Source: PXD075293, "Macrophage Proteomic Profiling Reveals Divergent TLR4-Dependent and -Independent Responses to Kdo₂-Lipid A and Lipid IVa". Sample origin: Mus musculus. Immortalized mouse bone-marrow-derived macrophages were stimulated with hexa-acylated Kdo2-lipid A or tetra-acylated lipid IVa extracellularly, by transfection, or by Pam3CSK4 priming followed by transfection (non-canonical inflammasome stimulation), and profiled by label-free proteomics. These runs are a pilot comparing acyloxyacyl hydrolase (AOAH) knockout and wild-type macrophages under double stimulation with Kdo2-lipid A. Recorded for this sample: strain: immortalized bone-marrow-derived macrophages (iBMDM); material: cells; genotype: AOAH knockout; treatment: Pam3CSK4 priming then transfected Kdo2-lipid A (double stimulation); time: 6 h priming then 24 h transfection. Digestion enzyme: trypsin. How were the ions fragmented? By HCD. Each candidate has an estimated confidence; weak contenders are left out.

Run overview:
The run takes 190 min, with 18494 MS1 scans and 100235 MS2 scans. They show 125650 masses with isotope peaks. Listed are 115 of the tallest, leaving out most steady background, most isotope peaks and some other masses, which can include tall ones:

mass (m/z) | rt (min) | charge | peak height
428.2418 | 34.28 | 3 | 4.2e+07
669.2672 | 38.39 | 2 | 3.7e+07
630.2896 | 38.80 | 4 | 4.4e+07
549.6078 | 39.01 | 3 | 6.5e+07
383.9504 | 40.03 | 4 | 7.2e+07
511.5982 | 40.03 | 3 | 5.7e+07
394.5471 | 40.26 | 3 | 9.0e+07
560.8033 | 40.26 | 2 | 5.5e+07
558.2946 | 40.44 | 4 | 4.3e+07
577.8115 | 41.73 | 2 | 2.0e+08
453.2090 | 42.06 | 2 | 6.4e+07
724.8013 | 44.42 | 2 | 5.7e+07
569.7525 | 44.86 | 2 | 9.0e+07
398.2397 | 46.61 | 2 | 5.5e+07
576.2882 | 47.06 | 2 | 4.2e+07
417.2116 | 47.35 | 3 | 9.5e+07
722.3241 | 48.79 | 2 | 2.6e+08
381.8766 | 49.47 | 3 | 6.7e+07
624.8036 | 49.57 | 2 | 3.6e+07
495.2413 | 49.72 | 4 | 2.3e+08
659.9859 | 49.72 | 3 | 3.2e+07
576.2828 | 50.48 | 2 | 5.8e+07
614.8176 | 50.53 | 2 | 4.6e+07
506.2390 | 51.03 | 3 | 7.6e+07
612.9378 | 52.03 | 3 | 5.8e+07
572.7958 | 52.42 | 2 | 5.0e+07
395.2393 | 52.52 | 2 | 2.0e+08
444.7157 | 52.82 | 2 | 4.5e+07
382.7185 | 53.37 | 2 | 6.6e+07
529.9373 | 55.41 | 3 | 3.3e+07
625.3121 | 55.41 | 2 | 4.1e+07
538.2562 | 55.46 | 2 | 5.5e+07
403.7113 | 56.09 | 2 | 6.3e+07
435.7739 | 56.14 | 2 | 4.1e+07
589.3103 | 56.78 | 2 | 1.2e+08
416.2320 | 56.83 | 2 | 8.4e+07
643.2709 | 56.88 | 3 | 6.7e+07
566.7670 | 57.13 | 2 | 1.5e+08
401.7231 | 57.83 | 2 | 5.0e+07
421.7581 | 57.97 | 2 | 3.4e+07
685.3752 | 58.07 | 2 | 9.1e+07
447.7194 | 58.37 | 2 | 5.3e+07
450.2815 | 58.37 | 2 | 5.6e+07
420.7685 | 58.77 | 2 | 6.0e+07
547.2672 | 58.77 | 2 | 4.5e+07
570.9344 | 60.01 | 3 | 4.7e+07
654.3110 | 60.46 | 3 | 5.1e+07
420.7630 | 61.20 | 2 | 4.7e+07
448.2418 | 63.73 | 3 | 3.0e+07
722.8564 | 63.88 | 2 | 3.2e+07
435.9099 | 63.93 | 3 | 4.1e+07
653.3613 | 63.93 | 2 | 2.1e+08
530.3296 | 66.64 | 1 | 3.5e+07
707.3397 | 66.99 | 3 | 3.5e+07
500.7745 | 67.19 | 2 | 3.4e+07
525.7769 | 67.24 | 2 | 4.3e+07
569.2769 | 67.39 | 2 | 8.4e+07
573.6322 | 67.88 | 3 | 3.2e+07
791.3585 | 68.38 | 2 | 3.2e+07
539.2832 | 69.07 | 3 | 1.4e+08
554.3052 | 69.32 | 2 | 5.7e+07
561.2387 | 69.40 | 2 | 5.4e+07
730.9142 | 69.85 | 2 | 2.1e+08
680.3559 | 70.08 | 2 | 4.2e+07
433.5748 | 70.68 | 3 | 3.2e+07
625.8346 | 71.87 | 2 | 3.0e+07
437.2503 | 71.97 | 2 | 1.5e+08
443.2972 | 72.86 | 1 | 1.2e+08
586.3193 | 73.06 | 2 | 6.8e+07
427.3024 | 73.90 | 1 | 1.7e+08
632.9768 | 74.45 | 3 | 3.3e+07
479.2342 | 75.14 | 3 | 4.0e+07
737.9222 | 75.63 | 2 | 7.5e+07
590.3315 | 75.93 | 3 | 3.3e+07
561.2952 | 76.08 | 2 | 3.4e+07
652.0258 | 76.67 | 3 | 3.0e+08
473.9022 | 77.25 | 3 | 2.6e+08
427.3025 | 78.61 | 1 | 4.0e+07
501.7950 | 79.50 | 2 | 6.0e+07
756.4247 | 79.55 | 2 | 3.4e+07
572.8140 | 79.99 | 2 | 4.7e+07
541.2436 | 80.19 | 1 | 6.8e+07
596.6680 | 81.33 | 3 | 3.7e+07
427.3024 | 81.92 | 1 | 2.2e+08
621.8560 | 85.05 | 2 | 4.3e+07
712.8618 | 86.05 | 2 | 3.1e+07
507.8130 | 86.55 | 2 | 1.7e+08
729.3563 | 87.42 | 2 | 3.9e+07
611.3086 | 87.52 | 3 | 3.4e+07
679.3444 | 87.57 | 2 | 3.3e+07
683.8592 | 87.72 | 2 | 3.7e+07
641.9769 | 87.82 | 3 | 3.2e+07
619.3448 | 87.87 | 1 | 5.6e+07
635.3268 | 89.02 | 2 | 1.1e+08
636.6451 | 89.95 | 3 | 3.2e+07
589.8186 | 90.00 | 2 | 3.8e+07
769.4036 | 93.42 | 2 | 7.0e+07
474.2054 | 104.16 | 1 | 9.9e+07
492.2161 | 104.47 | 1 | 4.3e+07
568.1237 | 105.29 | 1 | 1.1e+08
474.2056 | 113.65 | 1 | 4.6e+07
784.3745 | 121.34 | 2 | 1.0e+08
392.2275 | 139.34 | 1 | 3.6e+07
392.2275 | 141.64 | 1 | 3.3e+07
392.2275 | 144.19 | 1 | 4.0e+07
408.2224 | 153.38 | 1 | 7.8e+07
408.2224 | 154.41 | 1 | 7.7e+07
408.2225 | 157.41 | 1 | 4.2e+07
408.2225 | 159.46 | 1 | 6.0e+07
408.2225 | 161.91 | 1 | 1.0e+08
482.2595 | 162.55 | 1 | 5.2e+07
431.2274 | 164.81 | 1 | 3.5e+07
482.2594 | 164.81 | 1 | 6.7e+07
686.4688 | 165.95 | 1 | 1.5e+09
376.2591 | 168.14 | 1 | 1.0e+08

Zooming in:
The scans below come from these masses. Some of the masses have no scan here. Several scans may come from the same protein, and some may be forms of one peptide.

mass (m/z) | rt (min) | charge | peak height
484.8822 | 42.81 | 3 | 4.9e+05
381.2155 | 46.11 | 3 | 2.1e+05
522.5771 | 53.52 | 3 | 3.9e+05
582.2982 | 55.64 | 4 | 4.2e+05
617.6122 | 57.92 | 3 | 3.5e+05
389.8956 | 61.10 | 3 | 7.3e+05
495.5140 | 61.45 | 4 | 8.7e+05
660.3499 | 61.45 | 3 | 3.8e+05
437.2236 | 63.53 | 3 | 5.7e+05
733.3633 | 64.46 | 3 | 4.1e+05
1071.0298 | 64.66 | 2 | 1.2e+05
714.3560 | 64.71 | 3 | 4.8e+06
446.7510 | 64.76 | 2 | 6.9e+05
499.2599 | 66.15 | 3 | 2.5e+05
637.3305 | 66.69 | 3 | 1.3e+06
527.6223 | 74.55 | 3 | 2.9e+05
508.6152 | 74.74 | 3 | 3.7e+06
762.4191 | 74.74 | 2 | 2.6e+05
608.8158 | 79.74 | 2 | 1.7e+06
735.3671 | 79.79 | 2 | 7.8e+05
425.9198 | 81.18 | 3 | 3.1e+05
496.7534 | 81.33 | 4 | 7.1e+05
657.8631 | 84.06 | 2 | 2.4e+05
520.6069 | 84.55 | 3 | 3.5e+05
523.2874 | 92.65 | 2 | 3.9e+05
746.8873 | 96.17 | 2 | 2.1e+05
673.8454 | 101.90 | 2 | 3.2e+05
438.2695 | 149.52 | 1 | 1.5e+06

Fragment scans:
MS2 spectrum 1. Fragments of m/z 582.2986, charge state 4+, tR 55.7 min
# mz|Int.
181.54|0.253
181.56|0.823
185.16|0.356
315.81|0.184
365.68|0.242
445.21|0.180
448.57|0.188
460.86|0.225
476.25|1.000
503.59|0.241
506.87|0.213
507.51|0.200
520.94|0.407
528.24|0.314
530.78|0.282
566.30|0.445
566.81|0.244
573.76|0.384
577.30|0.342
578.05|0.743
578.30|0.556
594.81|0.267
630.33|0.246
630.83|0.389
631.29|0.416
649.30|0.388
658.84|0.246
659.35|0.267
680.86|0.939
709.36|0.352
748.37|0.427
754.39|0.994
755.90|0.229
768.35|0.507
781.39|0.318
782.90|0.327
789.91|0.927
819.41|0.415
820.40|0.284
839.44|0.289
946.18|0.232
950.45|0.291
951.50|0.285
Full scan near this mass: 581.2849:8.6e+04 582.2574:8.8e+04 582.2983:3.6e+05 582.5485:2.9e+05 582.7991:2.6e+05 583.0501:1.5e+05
Candidate sequences:
* K[Carbamidomethyl]TC[Carbamidomethyl]TTVAFTQVNSEDKGALAK (25%)
* [Carbamidomethyl]-KTC[Carbamidomethyl]TTVAFTQVNSEDKGALAK (10%)
Source protein: Large ribosomal subunit protein eL8 (Rpl7a, P12970), if the peptide is right
Peak annotations for the first candidate: 476.25 (internal FTQV); 754.39 (y14++); 680.86 (y13++); 789.91 (y15++); 578.05 (precursor-NH3++++); 578.30 (precursor-NH3++++ M+1); 566.30 (y11++); 748.37 (b6); 631.29 (b5-H2O); 819.41 (b7); 649.30 (b5); 781.39 (y15-NH3++); 839.44 (y16++); 630.33 (y12++); 365.68 (b6-H2O++)

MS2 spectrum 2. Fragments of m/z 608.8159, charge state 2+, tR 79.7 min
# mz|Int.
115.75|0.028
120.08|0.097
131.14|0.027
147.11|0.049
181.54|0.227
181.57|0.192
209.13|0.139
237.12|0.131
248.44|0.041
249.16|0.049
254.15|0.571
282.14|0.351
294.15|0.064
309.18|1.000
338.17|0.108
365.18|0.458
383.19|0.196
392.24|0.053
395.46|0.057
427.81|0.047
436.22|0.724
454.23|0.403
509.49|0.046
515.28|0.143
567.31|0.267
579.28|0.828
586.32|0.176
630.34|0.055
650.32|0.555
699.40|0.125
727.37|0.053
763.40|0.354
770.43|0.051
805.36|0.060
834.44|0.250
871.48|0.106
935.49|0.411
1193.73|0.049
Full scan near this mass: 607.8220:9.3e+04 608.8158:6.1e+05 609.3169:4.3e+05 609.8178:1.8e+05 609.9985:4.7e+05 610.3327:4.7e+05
Candidate sequences:
* LDPGAIM[Oxidation]EQVK (90%)
Source protein: Mitochondrial import inner membrane translocase subunit Tim13 (Timm13, P62075)
Peak annotations: 436.22 (b5-H2O); 650.32 (y5); 365.18 (b4-H2O); 454.23 (b5); 763.40 (y6); 567.31 (b6); 834.44 (y7); 383.19 (b4); 586.32 (y5-CH4SO); 699.40 (y6-CH4SO); 147.11 (y1)

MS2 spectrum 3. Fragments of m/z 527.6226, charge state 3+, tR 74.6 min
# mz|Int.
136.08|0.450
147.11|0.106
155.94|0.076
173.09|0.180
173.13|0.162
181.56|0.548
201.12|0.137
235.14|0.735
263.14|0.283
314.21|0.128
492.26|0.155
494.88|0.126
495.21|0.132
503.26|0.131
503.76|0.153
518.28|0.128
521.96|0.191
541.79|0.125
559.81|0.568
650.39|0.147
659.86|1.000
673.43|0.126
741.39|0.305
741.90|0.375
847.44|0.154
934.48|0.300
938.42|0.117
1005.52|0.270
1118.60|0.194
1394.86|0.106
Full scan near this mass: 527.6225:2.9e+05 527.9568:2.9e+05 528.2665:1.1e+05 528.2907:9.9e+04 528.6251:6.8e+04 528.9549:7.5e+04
Candidate sequences:
* VYSILASTLK[Carbamidomethyl]DEGK (40%)
* VYSILASTLKDE[Carbamidomethyl]GK (20%)
* VYSILASTLKD[Carbamidomethyl]EGK (15%)
Source protein: WD repeat-containing protein 1 (Wdr1, O88342), if the peptide is right
Peak annotations for the first candidate: 659.86 (y12++); 235.14 (a2); 559.81 (y10++); 136.08 (immonium Y); 741.90 (y13++ M+1); 741.39 (y13++); 934.48 (y8); 263.14 (b2); 1005.52 (y9); 1118.60 (y10); 173.13 (internal SI-CO); 201.12 (internal SI); 503.26 (y9++); 314.21 (internal SIL); 147.11 (y1)

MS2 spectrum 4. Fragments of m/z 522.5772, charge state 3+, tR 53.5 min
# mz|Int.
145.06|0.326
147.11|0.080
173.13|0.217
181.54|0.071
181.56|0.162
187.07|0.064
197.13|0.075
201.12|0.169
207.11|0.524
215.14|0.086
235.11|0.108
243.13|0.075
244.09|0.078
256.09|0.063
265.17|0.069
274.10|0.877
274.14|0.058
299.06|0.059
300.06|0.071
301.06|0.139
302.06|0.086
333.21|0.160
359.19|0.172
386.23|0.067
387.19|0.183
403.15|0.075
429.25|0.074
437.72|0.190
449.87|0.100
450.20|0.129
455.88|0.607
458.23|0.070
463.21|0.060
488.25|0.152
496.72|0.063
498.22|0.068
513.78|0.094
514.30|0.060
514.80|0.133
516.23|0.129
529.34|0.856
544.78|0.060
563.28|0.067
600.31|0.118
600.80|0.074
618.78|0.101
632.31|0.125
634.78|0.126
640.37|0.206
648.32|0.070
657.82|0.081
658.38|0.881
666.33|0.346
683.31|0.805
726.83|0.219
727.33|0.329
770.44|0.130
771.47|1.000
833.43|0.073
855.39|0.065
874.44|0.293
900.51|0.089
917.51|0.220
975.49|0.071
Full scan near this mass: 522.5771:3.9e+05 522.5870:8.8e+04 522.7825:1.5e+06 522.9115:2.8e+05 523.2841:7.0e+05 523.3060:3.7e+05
Candidate sequences:
* ISPFEHQTYC[Carbamidomethyl]QR (99%)
Source protein: Mitogen-activated protein kinase 1 (Mapk1, P63085) (or a close relative)
Peak annotations: 683.31 (y10++); 455.88 (y10+++); 727.33 (y5); 726.83 (y11++); 173.13 (a2); 201.12 (b2); 634.78 (y9++); 855.39 (y6); 496.72 (y7++); 463.21 (y3)
Looks chimeric with: SGEIEPVSVK (2+), giving 145.06 (b2); 147.11 (y1); 274.10 (b3); 333.21 (y3); 387.19 (b4); 516.23 (b5); 529.34 (y5); 658.38 (y6); 771.47 (y7); 900.51 (y8)

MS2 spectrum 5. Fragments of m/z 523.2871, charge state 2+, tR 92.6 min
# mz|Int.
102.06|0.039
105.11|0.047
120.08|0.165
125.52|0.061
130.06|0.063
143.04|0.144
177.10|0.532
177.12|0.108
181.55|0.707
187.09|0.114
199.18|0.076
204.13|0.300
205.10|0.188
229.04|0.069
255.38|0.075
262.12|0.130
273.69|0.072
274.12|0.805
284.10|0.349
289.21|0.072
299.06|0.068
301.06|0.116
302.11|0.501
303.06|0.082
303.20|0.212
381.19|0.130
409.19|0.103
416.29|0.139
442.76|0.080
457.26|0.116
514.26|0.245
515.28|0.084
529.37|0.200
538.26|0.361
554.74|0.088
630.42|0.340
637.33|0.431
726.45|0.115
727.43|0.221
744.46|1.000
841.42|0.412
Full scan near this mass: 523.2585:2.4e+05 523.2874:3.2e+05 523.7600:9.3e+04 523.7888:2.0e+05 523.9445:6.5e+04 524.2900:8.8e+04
Candidate sequences:
* DWNTLIVGK (99%)
Source protein: Protein arginine N-methyltransferase 5 (Prmt5, Q8CIG8)
Peak annotations: 744.46 (y7); 274.12 (a2); 302.11 (b2); 284.10 (b2-H2O); 630.42 (y6); 204.13 (y2); 727.43 (y7-NH3); 303.20 (y3); 529.37 (y5); 416.29 (y4); 457.26 (y8-NH3++); 726.45 (y7-H2O)
Looks chimeric with: GFGFVSFER (2+), giving 205.10 (b2); 262.12 (b3); 409.19 (b4); 538.26 (y4); 637.33 (y5); 841.42 (y7)

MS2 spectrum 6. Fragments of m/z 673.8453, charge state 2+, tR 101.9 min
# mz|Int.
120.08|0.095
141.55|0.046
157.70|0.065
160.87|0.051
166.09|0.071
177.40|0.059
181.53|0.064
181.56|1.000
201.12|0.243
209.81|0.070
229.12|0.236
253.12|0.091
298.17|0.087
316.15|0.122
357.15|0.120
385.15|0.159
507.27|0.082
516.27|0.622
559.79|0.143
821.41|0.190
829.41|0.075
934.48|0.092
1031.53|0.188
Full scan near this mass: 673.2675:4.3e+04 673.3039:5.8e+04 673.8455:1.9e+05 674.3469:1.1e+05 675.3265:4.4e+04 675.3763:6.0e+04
Candidate sequences:
* DISPLLKDPDSF (99%)
Source protein: Adenine phosphoribosyltransferase (Aprt, P08030)
Peak annotations: 516.27 (y9++); 201.12 (a2); 229.12 (b2); 821.41 (y7); 1031.53 (y9); 559.79 (y10++); 316.15 (b3); 120.08 (immonium F); 934.48 (y8); 253.12 (y2); 298.17 (internal ISP); 507.27 (y9-H2O++); 166.09 (y1)

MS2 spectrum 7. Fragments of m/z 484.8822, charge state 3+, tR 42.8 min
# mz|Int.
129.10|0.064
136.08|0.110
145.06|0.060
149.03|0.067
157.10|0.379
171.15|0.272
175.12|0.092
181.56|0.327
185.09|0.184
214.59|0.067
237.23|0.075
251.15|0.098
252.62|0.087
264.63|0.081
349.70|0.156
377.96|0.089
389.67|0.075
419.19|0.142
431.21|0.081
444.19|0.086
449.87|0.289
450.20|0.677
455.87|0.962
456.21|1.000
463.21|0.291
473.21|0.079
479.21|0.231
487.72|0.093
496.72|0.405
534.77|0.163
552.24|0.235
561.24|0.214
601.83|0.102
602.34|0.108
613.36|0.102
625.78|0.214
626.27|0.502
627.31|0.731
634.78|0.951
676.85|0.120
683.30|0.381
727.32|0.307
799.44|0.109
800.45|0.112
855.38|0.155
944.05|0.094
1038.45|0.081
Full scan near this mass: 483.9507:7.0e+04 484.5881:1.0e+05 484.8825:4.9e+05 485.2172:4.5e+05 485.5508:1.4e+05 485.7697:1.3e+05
Relative to scan 4, the neutral mass is about 113.09 Da lighter. The peaks in common include that scan's y3, y5, y6, y7++, y9++, y10++ and y10+++.
Candidate sequences:
* SPFEHQTYC[Carbamidomethyl]QR (99%)
Source protein: Mitogen-activated protein kinase 1 (Mapk1, P63085) (or a close relative)
Peak annotations: 456.21 (y10+++ M+1); 455.87 (y10+++); 634.78 (y9++); 626.27 (y4); 496.72 (y7++); 683.30 (y10++); 157.10 (a2); 727.32 (y5); 463.21 (y3); 552.24 (y8-H2O++); 479.21 (precursor-NH3+++); 625.78 (y9-H2O++); 561.24 (y8++); 185.09 (b2); 855.38 (y6); 419.19 (y6-H2O++); 136.08 (immonium Y); 175.12 (y1)

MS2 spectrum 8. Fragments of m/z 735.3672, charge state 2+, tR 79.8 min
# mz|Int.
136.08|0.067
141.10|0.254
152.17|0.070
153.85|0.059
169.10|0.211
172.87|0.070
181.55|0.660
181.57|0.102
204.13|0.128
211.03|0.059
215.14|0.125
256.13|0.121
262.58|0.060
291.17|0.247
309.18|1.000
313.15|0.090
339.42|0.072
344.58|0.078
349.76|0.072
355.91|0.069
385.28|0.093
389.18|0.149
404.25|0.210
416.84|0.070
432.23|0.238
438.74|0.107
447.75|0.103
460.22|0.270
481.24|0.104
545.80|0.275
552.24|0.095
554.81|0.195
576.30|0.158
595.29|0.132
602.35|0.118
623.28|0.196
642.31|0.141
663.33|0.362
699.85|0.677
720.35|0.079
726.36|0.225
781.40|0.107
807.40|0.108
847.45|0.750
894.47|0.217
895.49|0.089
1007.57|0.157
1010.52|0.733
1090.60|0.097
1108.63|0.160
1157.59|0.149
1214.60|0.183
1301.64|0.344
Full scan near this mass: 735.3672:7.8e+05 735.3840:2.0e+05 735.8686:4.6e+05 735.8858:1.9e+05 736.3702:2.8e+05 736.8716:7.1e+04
Candidate sequences:
* APSGFYIASGDISGK (99%)
Source protein: WD repeat-containing protein 1 (Wdr1, O88342)
Peak annotations: 847.45 (y9); 1010.52 (y10); 699.85 (y14++); 663.33 (y7); 1301.64 (y13); 460.22 (b5); 141.10 (a2); 291.17 (y3); 432.23 (a5); 726.36 (precursor-H2O++); 169.10 (b2); 404.25 (y4); 623.28 (b6); 1214.60 (y12); 576.30 (y6); 389.18 (internal PSGF); 1157.59 (y11); 642.31 (y13-H2O++); 595.29 (a6); 204.13 (y2); 256.13 (b3); 807.40 (b8); 481.24 (internal GFYI); 552.24 (internal PSGFY); 313.15 (b4); 136.08 (immonium Y)

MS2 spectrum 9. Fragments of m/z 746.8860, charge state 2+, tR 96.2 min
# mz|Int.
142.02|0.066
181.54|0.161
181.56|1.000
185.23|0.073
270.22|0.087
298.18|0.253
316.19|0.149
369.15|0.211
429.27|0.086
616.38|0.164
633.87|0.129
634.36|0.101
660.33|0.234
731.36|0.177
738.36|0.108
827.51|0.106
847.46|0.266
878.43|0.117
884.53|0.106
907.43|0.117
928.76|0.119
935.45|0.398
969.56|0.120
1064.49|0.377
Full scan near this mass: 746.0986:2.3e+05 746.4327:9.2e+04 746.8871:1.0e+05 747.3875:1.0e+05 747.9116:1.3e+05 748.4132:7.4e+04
Candidate sequences:
* TTLLEGFAGVEEAR (90%)
Source protein: Nuclear pore complex protein Nup214 (Nup214, Q80U93)
Peak annotations: 935.45 (y9); 1064.49 (y10); 298.18 (b3-H2O); 660.33 (y6); 731.36 (y7); 316.19 (b3); 878.43 (y8); 429.27 (b4)

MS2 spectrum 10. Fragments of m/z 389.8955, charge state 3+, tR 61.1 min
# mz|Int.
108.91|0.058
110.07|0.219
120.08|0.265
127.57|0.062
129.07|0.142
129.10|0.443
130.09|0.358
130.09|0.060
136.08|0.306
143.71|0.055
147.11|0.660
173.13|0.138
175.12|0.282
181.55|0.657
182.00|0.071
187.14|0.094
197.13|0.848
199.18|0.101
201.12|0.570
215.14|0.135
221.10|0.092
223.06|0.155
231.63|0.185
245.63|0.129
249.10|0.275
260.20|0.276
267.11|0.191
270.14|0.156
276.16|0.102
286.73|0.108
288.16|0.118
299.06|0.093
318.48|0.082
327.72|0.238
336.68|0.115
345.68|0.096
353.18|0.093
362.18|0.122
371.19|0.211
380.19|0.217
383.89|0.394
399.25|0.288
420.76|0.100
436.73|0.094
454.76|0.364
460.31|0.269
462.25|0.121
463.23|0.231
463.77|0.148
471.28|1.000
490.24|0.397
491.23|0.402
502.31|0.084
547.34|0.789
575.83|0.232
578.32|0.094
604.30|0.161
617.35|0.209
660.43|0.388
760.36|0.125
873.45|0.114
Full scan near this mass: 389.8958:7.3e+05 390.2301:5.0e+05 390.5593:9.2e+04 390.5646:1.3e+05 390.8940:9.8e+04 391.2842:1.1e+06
Candidate sequences:
* QIEHISSLIK (99%)
Source protein: 26S proteasome non-ATPase regulatory subunit 11 (Psmd11, Q8BG32)
Peak annotations: 547.34 (y5); 147.11 (y1); 129.10 (y1-H2O); 491.23 (b4-NH3); 490.24 (b4-H2O); 383.89 (precursor-H2O+++); 660.43 (y6); 454.76 (y8-H2O++); 130.09 (y1-NH3); 399.25 (y7++); 260.20 (y2); 460.31 (y4); 110.07 (immonium H); 380.19 (internal IEH); 371.19 (b3); 604.30 (b5-NH3); 270.14 (internal ISS-H2O); 463.77 (y8++); 245.63 (b4-H2O++); 362.18 (internal IEH-H2O); 288.16 (internal ISS); 345.68 (b6-H2O++); 187.14 (y3++); 353.18 (b3-H2O)

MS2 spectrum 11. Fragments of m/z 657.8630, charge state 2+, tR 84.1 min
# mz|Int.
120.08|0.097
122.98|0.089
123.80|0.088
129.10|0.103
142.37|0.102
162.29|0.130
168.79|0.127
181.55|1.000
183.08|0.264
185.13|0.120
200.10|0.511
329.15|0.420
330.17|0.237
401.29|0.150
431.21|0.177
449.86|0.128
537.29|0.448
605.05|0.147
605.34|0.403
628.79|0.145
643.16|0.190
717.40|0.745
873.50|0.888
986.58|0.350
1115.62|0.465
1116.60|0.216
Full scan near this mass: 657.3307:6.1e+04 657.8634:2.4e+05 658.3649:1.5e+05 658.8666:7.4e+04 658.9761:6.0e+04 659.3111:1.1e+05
Candidate sequences:
* AQELGVGC[Carbamidomethyl]VLIR (90%)
Source protein: Adenine phosphoribosyltransferase (Aprt, P08030)
Peak annotations: 873.50 (y8); 717.40 (y6); 200.10 (b2); 1115.62 (y10); 329.15 (b3); 986.58 (y9); 183.08 (b2-NH3); 401.29 (y3)

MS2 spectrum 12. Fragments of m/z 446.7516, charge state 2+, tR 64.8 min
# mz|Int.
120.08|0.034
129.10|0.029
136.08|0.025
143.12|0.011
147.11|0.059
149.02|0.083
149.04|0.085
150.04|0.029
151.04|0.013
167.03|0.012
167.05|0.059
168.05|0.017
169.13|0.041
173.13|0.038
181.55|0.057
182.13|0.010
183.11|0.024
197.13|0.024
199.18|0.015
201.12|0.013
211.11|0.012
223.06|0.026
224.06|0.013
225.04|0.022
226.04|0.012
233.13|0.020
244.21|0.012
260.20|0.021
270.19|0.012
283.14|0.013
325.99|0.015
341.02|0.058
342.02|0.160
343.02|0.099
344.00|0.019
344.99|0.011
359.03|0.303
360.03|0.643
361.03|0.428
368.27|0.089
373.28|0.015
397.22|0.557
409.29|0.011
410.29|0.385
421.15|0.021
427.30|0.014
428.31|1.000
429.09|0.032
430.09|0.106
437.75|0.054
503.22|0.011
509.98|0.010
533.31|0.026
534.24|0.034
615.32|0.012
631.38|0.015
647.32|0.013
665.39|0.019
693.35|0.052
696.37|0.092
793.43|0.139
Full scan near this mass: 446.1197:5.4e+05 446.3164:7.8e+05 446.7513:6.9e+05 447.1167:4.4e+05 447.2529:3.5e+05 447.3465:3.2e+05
Candidate sequences:
* VPYC[Carbamidomethyl]IIK (99%)
Source protein: Large ribosomal subunit protein eL8 (Rpl7a, P12970)
Peak annotations: 397.22 (y6++); 793.43 (y6); 696.37 (y5); 147.11 (y1); 169.13 (a2); 129.10 (y1-H2O); 533.31 (y4); 136.08 (immonium Y); 197.13 (b2); 260.20 (y2); 373.28 (y3)

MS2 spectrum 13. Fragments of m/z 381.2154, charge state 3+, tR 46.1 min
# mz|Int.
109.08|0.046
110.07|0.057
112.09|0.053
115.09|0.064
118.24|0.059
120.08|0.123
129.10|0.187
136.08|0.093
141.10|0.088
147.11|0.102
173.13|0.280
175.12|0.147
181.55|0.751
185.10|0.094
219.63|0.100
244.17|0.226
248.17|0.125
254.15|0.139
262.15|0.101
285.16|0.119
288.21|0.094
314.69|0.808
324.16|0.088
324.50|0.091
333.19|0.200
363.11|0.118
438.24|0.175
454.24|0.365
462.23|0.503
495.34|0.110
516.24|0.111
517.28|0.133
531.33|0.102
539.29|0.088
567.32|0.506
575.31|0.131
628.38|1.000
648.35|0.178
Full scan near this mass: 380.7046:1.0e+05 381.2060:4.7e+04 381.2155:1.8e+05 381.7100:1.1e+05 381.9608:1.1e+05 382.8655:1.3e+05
Candidate sequences:
* RPAELLEASR (99%)
Source protein: Ribosomal oxygenase 1 (Riox1, Q9JJF3)
Peak annotations: 462.23 (y4); 454.24 (b4); 333.19 (y3); 175.12 (y1); 575.31 (y5); 262.15 (y2); 112.09 (immonium R-NH3)

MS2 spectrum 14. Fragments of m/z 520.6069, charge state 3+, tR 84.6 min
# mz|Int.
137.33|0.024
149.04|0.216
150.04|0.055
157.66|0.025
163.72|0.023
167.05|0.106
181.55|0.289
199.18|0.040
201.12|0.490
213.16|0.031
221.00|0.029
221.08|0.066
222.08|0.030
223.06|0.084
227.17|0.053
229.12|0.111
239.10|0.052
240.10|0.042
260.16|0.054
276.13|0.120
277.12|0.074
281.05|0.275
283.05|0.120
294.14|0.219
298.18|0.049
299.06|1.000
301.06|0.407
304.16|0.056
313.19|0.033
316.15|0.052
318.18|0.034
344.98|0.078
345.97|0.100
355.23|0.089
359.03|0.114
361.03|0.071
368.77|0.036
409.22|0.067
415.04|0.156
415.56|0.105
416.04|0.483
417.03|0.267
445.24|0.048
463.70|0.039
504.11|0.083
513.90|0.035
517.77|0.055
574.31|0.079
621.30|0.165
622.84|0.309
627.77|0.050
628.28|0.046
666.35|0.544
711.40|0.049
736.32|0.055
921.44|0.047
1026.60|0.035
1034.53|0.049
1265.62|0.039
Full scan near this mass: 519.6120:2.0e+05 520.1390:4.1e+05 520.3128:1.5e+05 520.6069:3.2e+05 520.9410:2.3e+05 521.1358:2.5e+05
Against scan 6, this peptide measures about 213.12 Da heavier. Recurring here: scan 6's b2 and b3. Shifted by that mass, divided by the ion's charge: scan 6's y7 to 1034.53 (y8 here), y9++ to 622.84 (y10++ here), y10++ to 666.35 (y11++ here).
Candidate sequences:
* DISPLLK[Carbamidomethyl]DPDSFR (70%)
Source protein: Adenine phosphoribosyltransferase (Aprt, P08030), if the peptide is right
Peak annotations: 666.35 (y11++); 201.12 (a2); 622.84 (y10++); 621.30 (y5); 229.12 (b2); 415.56 (y10+++); 574.31 (y9++); 409.22 (y3); 736.32 (y6); 517.77 (y8++); 316.15 (b3); 1034.53 (y8); 298.18 (internal ISP); 921.44 (y7)

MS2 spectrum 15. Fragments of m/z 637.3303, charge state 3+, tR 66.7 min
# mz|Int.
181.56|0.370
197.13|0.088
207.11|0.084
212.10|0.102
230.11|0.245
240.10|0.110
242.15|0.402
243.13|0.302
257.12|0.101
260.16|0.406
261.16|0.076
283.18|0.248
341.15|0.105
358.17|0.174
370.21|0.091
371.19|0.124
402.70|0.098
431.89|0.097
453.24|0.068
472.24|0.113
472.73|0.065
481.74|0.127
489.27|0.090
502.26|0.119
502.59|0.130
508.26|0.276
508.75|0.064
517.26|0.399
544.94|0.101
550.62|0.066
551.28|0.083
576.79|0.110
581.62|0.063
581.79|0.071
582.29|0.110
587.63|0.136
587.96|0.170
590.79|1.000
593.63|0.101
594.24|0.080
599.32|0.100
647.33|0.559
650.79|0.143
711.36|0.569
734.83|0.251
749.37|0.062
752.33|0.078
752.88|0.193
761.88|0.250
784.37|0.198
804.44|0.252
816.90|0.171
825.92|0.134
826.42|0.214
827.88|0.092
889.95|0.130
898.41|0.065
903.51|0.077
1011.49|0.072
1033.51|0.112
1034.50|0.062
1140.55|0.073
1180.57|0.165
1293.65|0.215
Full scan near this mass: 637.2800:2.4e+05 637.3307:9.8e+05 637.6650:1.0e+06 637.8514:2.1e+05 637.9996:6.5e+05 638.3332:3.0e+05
Candidate sequences: no confident match

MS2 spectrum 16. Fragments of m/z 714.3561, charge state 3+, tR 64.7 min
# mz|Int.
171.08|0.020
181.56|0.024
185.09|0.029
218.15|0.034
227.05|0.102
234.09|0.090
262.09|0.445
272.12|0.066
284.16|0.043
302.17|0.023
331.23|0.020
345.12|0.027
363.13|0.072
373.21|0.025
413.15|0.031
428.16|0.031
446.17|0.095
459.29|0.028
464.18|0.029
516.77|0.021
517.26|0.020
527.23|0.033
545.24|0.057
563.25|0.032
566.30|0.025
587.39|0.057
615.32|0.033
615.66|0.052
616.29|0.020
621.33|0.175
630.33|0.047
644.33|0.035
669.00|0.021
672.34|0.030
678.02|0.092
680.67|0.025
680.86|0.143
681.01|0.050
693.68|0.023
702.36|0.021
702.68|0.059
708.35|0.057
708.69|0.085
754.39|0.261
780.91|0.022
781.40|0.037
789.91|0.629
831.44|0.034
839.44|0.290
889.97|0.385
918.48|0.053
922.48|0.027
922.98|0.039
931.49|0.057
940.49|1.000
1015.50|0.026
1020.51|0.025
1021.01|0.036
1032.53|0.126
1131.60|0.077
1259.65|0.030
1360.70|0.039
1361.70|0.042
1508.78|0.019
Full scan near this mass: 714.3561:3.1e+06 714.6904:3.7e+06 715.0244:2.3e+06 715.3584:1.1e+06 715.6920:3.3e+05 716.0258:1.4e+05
Candidate sequences:
* TC[Carbamidomethyl]TTVAFTQVNSEDKGALAK (99%)
Source protein: Large ribosomal subunit protein eL8 (Rpl7a, P12970)
Peak annotations: 940.49 (y18++); 789.91 (y15++); 262.09 (b2); 889.97 (y17++); 839.44 (y16++); 754.39 (y14++); 621.33 (y12-H2O++); 680.86 (y13++); 1032.53 (y10); 446.17 (b4-H2O); 234.09 (a2); 708.69 (precursor-NH3+++); 1131.60 (y11); 363.13 (b3); 545.24 (b5-H2O); 587.39 (y6); 708.35 (precursor-H2O+++); 931.49 (y18-H2O++); 918.48 (y9); 681.01 (y19+++ M+1); 630.33 (y12++); 284.16 (internal TTV-H2O); 1361.70 (y13 M+1); 1360.70 (y13); 781.40 (y15-NH3++); 1021.01 (y19++ M+1); 218.15 (y2); 563.25 (b5); 672.34 (y13-NH3++); 1259.65 (y12); 464.18 (b4); 459.29 (y5); 345.12 (b3-H2O); 1015.50 (y10-NH3); 373.21 (internal TTVA); 566.30 (y11++); 1020.51 (y19++); 680.67 (y19+++); 302.17 (internal TTV); 780.91 (y15-H2O++); 516.77 (y10++); 331.23 (y3)

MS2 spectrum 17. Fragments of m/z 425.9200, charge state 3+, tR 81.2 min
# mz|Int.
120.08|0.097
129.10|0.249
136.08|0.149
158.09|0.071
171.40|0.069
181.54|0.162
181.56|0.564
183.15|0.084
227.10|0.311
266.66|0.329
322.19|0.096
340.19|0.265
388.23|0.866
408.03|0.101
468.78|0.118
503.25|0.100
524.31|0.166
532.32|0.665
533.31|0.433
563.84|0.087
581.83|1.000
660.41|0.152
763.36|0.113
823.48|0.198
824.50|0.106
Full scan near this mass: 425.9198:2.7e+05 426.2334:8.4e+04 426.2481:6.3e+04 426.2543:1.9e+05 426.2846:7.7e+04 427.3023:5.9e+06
Candidate sequences:
* IPELYKPIFR (99%)
Source protein: Dedicator of cytokinesis protein 8 (Dock8, Q8C147)
Peak annotations: 581.83 (y9++); 388.23 (y9+++); 532.32 (y4); 266.66 (y4++); 227.10 (internal PE); 340.19 (b3); 823.48 (y6); 524.31 (y8-H2O++); 660.41 (y5); 136.08 (immonium Y); 468.78 (y7++); 503.25 (internal PELY); 120.08 (immonium F); 322.19 (y2); 183.15 (a2)

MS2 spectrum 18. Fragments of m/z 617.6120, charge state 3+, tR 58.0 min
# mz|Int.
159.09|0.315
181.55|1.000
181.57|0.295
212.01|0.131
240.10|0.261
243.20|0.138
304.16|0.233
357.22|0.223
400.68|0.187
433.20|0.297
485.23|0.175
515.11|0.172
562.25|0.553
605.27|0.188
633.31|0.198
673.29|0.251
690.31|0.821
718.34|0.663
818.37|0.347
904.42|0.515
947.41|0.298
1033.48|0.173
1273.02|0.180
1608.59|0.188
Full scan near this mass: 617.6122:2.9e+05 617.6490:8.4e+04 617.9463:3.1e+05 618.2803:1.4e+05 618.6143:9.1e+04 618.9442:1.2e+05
Candidate sequences:
* VKDM[Oxidation]DLWEQQEEER (99%)
Source protein: Eukaryotic translation initiation factor 3 subunit A (Eif3a, P23116)
Peak annotations: 690.31 (y5); 718.34 (b6); 562.25 (y4); 904.42 (b7); 818.37 (y6); 159.09 (immonium W); 947.41 (y7); 433.20 (y3); 673.29 (y5-NH3); 304.16 (y2); 605.27 (b5); 400.68 (y6-H2O++); 1033.48 (b8)

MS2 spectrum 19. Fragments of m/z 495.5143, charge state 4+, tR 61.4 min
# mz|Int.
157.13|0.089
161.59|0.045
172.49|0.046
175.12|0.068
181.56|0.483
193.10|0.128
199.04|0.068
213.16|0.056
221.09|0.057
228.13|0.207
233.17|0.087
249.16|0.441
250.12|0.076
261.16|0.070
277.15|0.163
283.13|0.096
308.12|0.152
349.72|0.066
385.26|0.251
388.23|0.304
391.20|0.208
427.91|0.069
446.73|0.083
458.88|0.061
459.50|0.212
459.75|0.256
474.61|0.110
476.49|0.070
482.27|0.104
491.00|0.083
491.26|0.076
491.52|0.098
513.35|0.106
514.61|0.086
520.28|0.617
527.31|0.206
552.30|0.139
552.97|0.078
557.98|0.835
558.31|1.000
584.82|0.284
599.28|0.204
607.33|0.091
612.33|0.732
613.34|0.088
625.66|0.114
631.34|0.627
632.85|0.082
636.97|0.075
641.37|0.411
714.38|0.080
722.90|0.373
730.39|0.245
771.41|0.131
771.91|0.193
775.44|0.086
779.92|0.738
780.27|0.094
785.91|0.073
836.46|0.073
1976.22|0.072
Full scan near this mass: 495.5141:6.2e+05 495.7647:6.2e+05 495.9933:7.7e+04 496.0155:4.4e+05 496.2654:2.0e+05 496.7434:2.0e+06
Candidate sequences:
* SGYINYLDKNNPSKPLR (99%)
Source protein: WD repeat-containing protein 1 (Wdr1, O88342)
Peak annotations: 558.31 (y14+++ M+1); 557.98 (y14+++); 779.92 (y13++); 612.33 (y15+++); 631.34 (y16+++); 520.28 (y13+++); 249.16 (internal YI-CO); 641.37 (y11++); 722.90 (y12++); 584.82 (y10++); 459.75 (y15++++ M+1); 385.26 (y3); 459.50 (y15++++); 391.20 (internal YIN); 228.13 (internal IN); 527.31 (y9++); 771.91 (y13-NH3++ M+1); 277.15 (internal YI); 308.12 (b3); 771.41 (y13-NH3++); 193.10 (internal GY-CO); 513.35 (y4); 482.27 (y12+++); 491.52 (precursor-NH3++++ M+1); 632.85 (y11-NH3++); 714.38 (y12-NH3++); 491.26 (precursor-NH3++++); 836.46 (y14++); 427.91 (y11+++); 175.12 (y1); 221.09 (internal GY)

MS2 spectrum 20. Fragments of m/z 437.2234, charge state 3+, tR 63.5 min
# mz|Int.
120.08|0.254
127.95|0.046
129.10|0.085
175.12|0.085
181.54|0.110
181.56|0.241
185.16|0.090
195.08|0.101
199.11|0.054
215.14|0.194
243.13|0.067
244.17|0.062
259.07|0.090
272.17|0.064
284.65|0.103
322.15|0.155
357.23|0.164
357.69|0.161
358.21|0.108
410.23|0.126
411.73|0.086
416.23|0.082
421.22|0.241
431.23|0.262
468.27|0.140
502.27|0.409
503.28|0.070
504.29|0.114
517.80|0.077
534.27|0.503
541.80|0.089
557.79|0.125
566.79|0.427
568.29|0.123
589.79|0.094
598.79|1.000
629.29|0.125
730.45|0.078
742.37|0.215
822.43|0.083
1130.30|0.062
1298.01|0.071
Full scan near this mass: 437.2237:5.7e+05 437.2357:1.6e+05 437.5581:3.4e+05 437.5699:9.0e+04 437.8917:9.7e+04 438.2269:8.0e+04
Candidate sequences:
* LEDRDLFVM[Oxidation]R (99%)
Source protein: Eukaryotic translation initiation factor 3 subunit A (Eif3a, P23116)
Peak annotations: 598.79 (y9++); 534.27 (y8++); 566.79 (y9-CH4SO++); 502.27 (y8-CH4SO++); 120.08 (immonium F); 421.22 (y3); 742.37 (b6); 215.14 (a2); 357.23 (y3-CH4SO); 322.15 (y2); 629.29 (b5); 568.29 (y4); 504.29 (y4-CH4SO); 284.65 (y4++); 589.79 (y9-H2O++); 175.12 (y1); 243.13 (b2)

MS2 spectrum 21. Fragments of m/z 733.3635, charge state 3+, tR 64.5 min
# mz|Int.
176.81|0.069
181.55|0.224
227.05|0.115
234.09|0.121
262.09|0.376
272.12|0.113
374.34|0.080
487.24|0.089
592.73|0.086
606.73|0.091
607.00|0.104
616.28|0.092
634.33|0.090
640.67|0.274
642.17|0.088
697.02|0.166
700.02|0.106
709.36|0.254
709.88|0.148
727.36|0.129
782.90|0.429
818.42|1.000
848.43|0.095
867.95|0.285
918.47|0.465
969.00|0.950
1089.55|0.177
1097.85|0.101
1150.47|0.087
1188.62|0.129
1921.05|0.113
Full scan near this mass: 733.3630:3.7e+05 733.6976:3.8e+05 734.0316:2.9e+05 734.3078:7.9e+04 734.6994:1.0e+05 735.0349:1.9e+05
Candidate sequences:
* TC[Carbamidomethyl]TTVAFTQVNSEDK[Carbamidomethyl]GALAK (20%)
* TC[Carbamidomethyl]TTVAFTQVNSE[Carbamidomethyl]DKGALAK (10%)
* TC[Carbamidomethyl]TTVAFTQVNSED[Carbamidomethyl]KGALAK (5%)
Source protein: Large ribosomal subunit protein eL8 (Rpl7a, P12970), if the peptide is right
Peak annotations for the first candidate: 818.42 (y15++); 969.00 (y18++); 918.47 (y17++); 782.90 (y14++); 262.09 (b2); 867.95 (y16++); 709.36 (y13++); 1089.55 (y10); 727.36 (precursor-H2O+++); 1188.62 (y11); 234.09 (a2); 616.28 (b6-H2O)

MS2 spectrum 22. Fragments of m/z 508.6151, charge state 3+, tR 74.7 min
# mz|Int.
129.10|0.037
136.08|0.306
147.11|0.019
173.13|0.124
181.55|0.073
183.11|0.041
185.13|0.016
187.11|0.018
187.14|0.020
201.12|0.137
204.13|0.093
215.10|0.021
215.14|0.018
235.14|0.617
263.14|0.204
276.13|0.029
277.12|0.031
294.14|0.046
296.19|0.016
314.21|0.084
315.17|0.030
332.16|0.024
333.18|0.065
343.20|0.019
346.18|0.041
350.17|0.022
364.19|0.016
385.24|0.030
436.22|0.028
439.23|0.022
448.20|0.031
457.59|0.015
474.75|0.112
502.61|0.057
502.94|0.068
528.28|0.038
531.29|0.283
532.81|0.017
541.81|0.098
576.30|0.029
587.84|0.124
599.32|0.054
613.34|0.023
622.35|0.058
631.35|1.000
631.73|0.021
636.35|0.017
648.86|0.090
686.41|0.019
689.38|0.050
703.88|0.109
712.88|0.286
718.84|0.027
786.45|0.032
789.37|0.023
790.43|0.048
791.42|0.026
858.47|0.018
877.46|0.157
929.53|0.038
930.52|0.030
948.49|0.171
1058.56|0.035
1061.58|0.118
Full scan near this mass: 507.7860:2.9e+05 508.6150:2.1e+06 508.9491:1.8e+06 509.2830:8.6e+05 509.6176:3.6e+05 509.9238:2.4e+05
Candidate sequences:
* VYSILASTLKDEGK (99%)
Source protein: WD repeat-containing protein 1 (Wdr1, O88342)
Peak annotations: 631.35 (y12++); 235.14 (a2); 136.08 (immonium Y); 712.88 (y13++); 531.29 (y10++); 263.14 (b2); 948.49 (y9); 877.46 (y8); 201.12 (internal SI); 587.84 (y11++); 173.13 (internal SI-CO); 1061.58 (y10); 474.75 (y9++); 703.88 (y13-H2O++); 204.13 (y2); 314.21 (internal SIL); 502.94 (precursor-H2O+++ M+1); 333.18 (y3); 622.35 (y12-H2O++); 502.61 (precursor-H2O+++); 689.38 (y6); 790.43 (y7); 346.18 (internal YSI-H2O); 183.11 (internal SI-H2O); 129.10 (y1-H2O); 448.20 (y4); 385.24 (internal SILA); 930.52 (b9-H2O); 315.17 (y3-H2O); 576.30 (y5); 332.16 (b3-H2O); 350.17 (b3); 439.23 (y8++); 187.14 (internal TL-CO); 147.11 (y1); 187.11 (y2-NH3); 215.14 (internal TL); 296.19 (internal SIL-H2O); 185.13 (internal LA); 364.19 (internal YSI)

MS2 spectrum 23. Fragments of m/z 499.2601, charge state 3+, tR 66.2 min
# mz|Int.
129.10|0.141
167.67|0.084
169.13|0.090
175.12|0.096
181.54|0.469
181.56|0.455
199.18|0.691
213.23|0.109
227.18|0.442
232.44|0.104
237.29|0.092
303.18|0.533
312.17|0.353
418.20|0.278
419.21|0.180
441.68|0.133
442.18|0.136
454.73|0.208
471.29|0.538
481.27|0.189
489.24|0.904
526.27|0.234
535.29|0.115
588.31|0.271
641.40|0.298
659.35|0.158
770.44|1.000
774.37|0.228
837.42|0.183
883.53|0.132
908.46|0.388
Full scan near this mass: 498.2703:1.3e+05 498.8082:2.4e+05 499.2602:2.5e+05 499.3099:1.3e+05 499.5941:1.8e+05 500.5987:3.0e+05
Candidate sequences:
* LGHFAPVDAVADQR (99%)
Source protein: Ribosomal oxygenase 1 (Riox1, Q9JJF3)
Peak annotations: 489.24 (y4); 303.18 (y2); 908.46 (b9); 312.17 (b6++); 418.20 (y3); 588.31 (y5); 526.27 (b5); 774.37 (y7); 454.73 (b9++); 837.42 (b8); 419.21 (b8++); 659.35 (y6); 175.12 (y1)

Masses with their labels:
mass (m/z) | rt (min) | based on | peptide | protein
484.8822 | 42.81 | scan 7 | SPFEHQTYC[Carbamidomethyl]QR | Mapk1 (or a close relative)
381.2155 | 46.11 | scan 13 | RPAELLEASR | Riox1
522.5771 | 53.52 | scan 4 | ISPFEHQTYC[Carbamidomethyl]QR | Mapk1 (or a close relative)
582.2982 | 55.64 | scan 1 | K[Carbamidomethyl]TC[Carbamidomethyl]TTVAFTQVNSEDKGALAK (only a guess) | Rpl7a, if the peptide is right
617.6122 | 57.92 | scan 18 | VKDM[Oxidation]DLWEQQEEER | Eif3a
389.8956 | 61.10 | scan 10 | QIEHISSLIK | Psmd11
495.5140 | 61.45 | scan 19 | SGYINYLDKNNPSKPLR | Wdr1
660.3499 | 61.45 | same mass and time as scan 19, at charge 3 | SGYINYLDKNNPSKPLR | Wdr1
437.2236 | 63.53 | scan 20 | LEDRDLFVM[Oxidation]R | Eif3a
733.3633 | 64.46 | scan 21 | TC[Carbamidomethyl]TTVAFTQVNSEDK[Carbamidomethyl]GALAK (only a guess) | Rpl7a, if the peptide is right
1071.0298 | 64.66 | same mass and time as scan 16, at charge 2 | TC[Carbamidomethyl]TTVAFTQVNSEDKGALAK | Rpl7a
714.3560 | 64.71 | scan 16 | TC[Carbamidomethyl]TTVAFTQVNSEDKGALAK | Rpl7a
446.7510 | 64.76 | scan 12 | VPYC[Carbamidomethyl]IIK | Rpl7a
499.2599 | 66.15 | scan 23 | LGHFAPVDAVADQR | Riox1
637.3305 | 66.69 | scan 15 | no label | -
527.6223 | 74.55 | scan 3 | VYSILASTLK[Carbamidomethyl]DEGK (only a guess) | Wdr1, if the peptide is right
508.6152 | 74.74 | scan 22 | VYSILASTLKDEGK | Wdr1
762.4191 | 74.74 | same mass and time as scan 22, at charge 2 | VYSILASTLKDEGK | Wdr1
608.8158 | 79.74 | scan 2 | LDPGAIM[Oxidation]EQVK | Timm13
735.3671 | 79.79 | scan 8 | APSGFYIASGDISGK | Wdr1
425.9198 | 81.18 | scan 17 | IPELYKPIFR | Dock8
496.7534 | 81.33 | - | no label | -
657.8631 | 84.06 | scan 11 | AQELGVGC[Carbamidomethyl]VLIR | Aprt
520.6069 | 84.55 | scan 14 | DISPLLK[Carbamidomethyl]DPDSFR (uncertain) | Aprt, if the peptide is right
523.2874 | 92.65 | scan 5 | DWNTLIVGK | Prmt5
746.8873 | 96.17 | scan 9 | TTLLEGFAGVEEAR | Nup214
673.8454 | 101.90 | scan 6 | DISPLLKDPDSF | Aprt
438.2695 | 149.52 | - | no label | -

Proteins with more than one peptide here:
- Scans 4 and 7: 2 peptides of Mitogen-activated protein kinase 1 (Mapk1, P63085). These scans cover residues 54-65 of its 358 residues. Each could also come from a close relative.
- Scans 6 and 11: 2 peptides of Adenine phosphoribosyltransferase (Aprt, P08030). These scans cover residues 28-39 and 76-87 of its 180 residues. Scan 14 may belong here too.
- Scans 8, 19 and 22: 3 peptides of WD repeat-containing protein 1 (Wdr1, O88342). These scans cover residues 67-81, 298-314 and 471-484 of its 606 residues. Scan 3 may belong here too.
- Scans 12 and 16: 2 peptides of Large ribosomal subunit protein eL8 (Rpl7a, P12970). These scans cover residues 179-185 and 198-217 of its 266 residues. Scans 1 and 21 may belong here too.
- Scans 13 and 23: 2 peptides of Ribosomal oxygenase 1 (Riox1, Q9JJF3). These scans cover residues 83-92 and 450-463 of its 603 residues.
- Scans 18 and 20: 2 peptides of Eukaryotic translation initiation factor 3 subunit A (Eif3a, P23116). These scans cover residues 719-732 and 754-763 of its 1344 residues.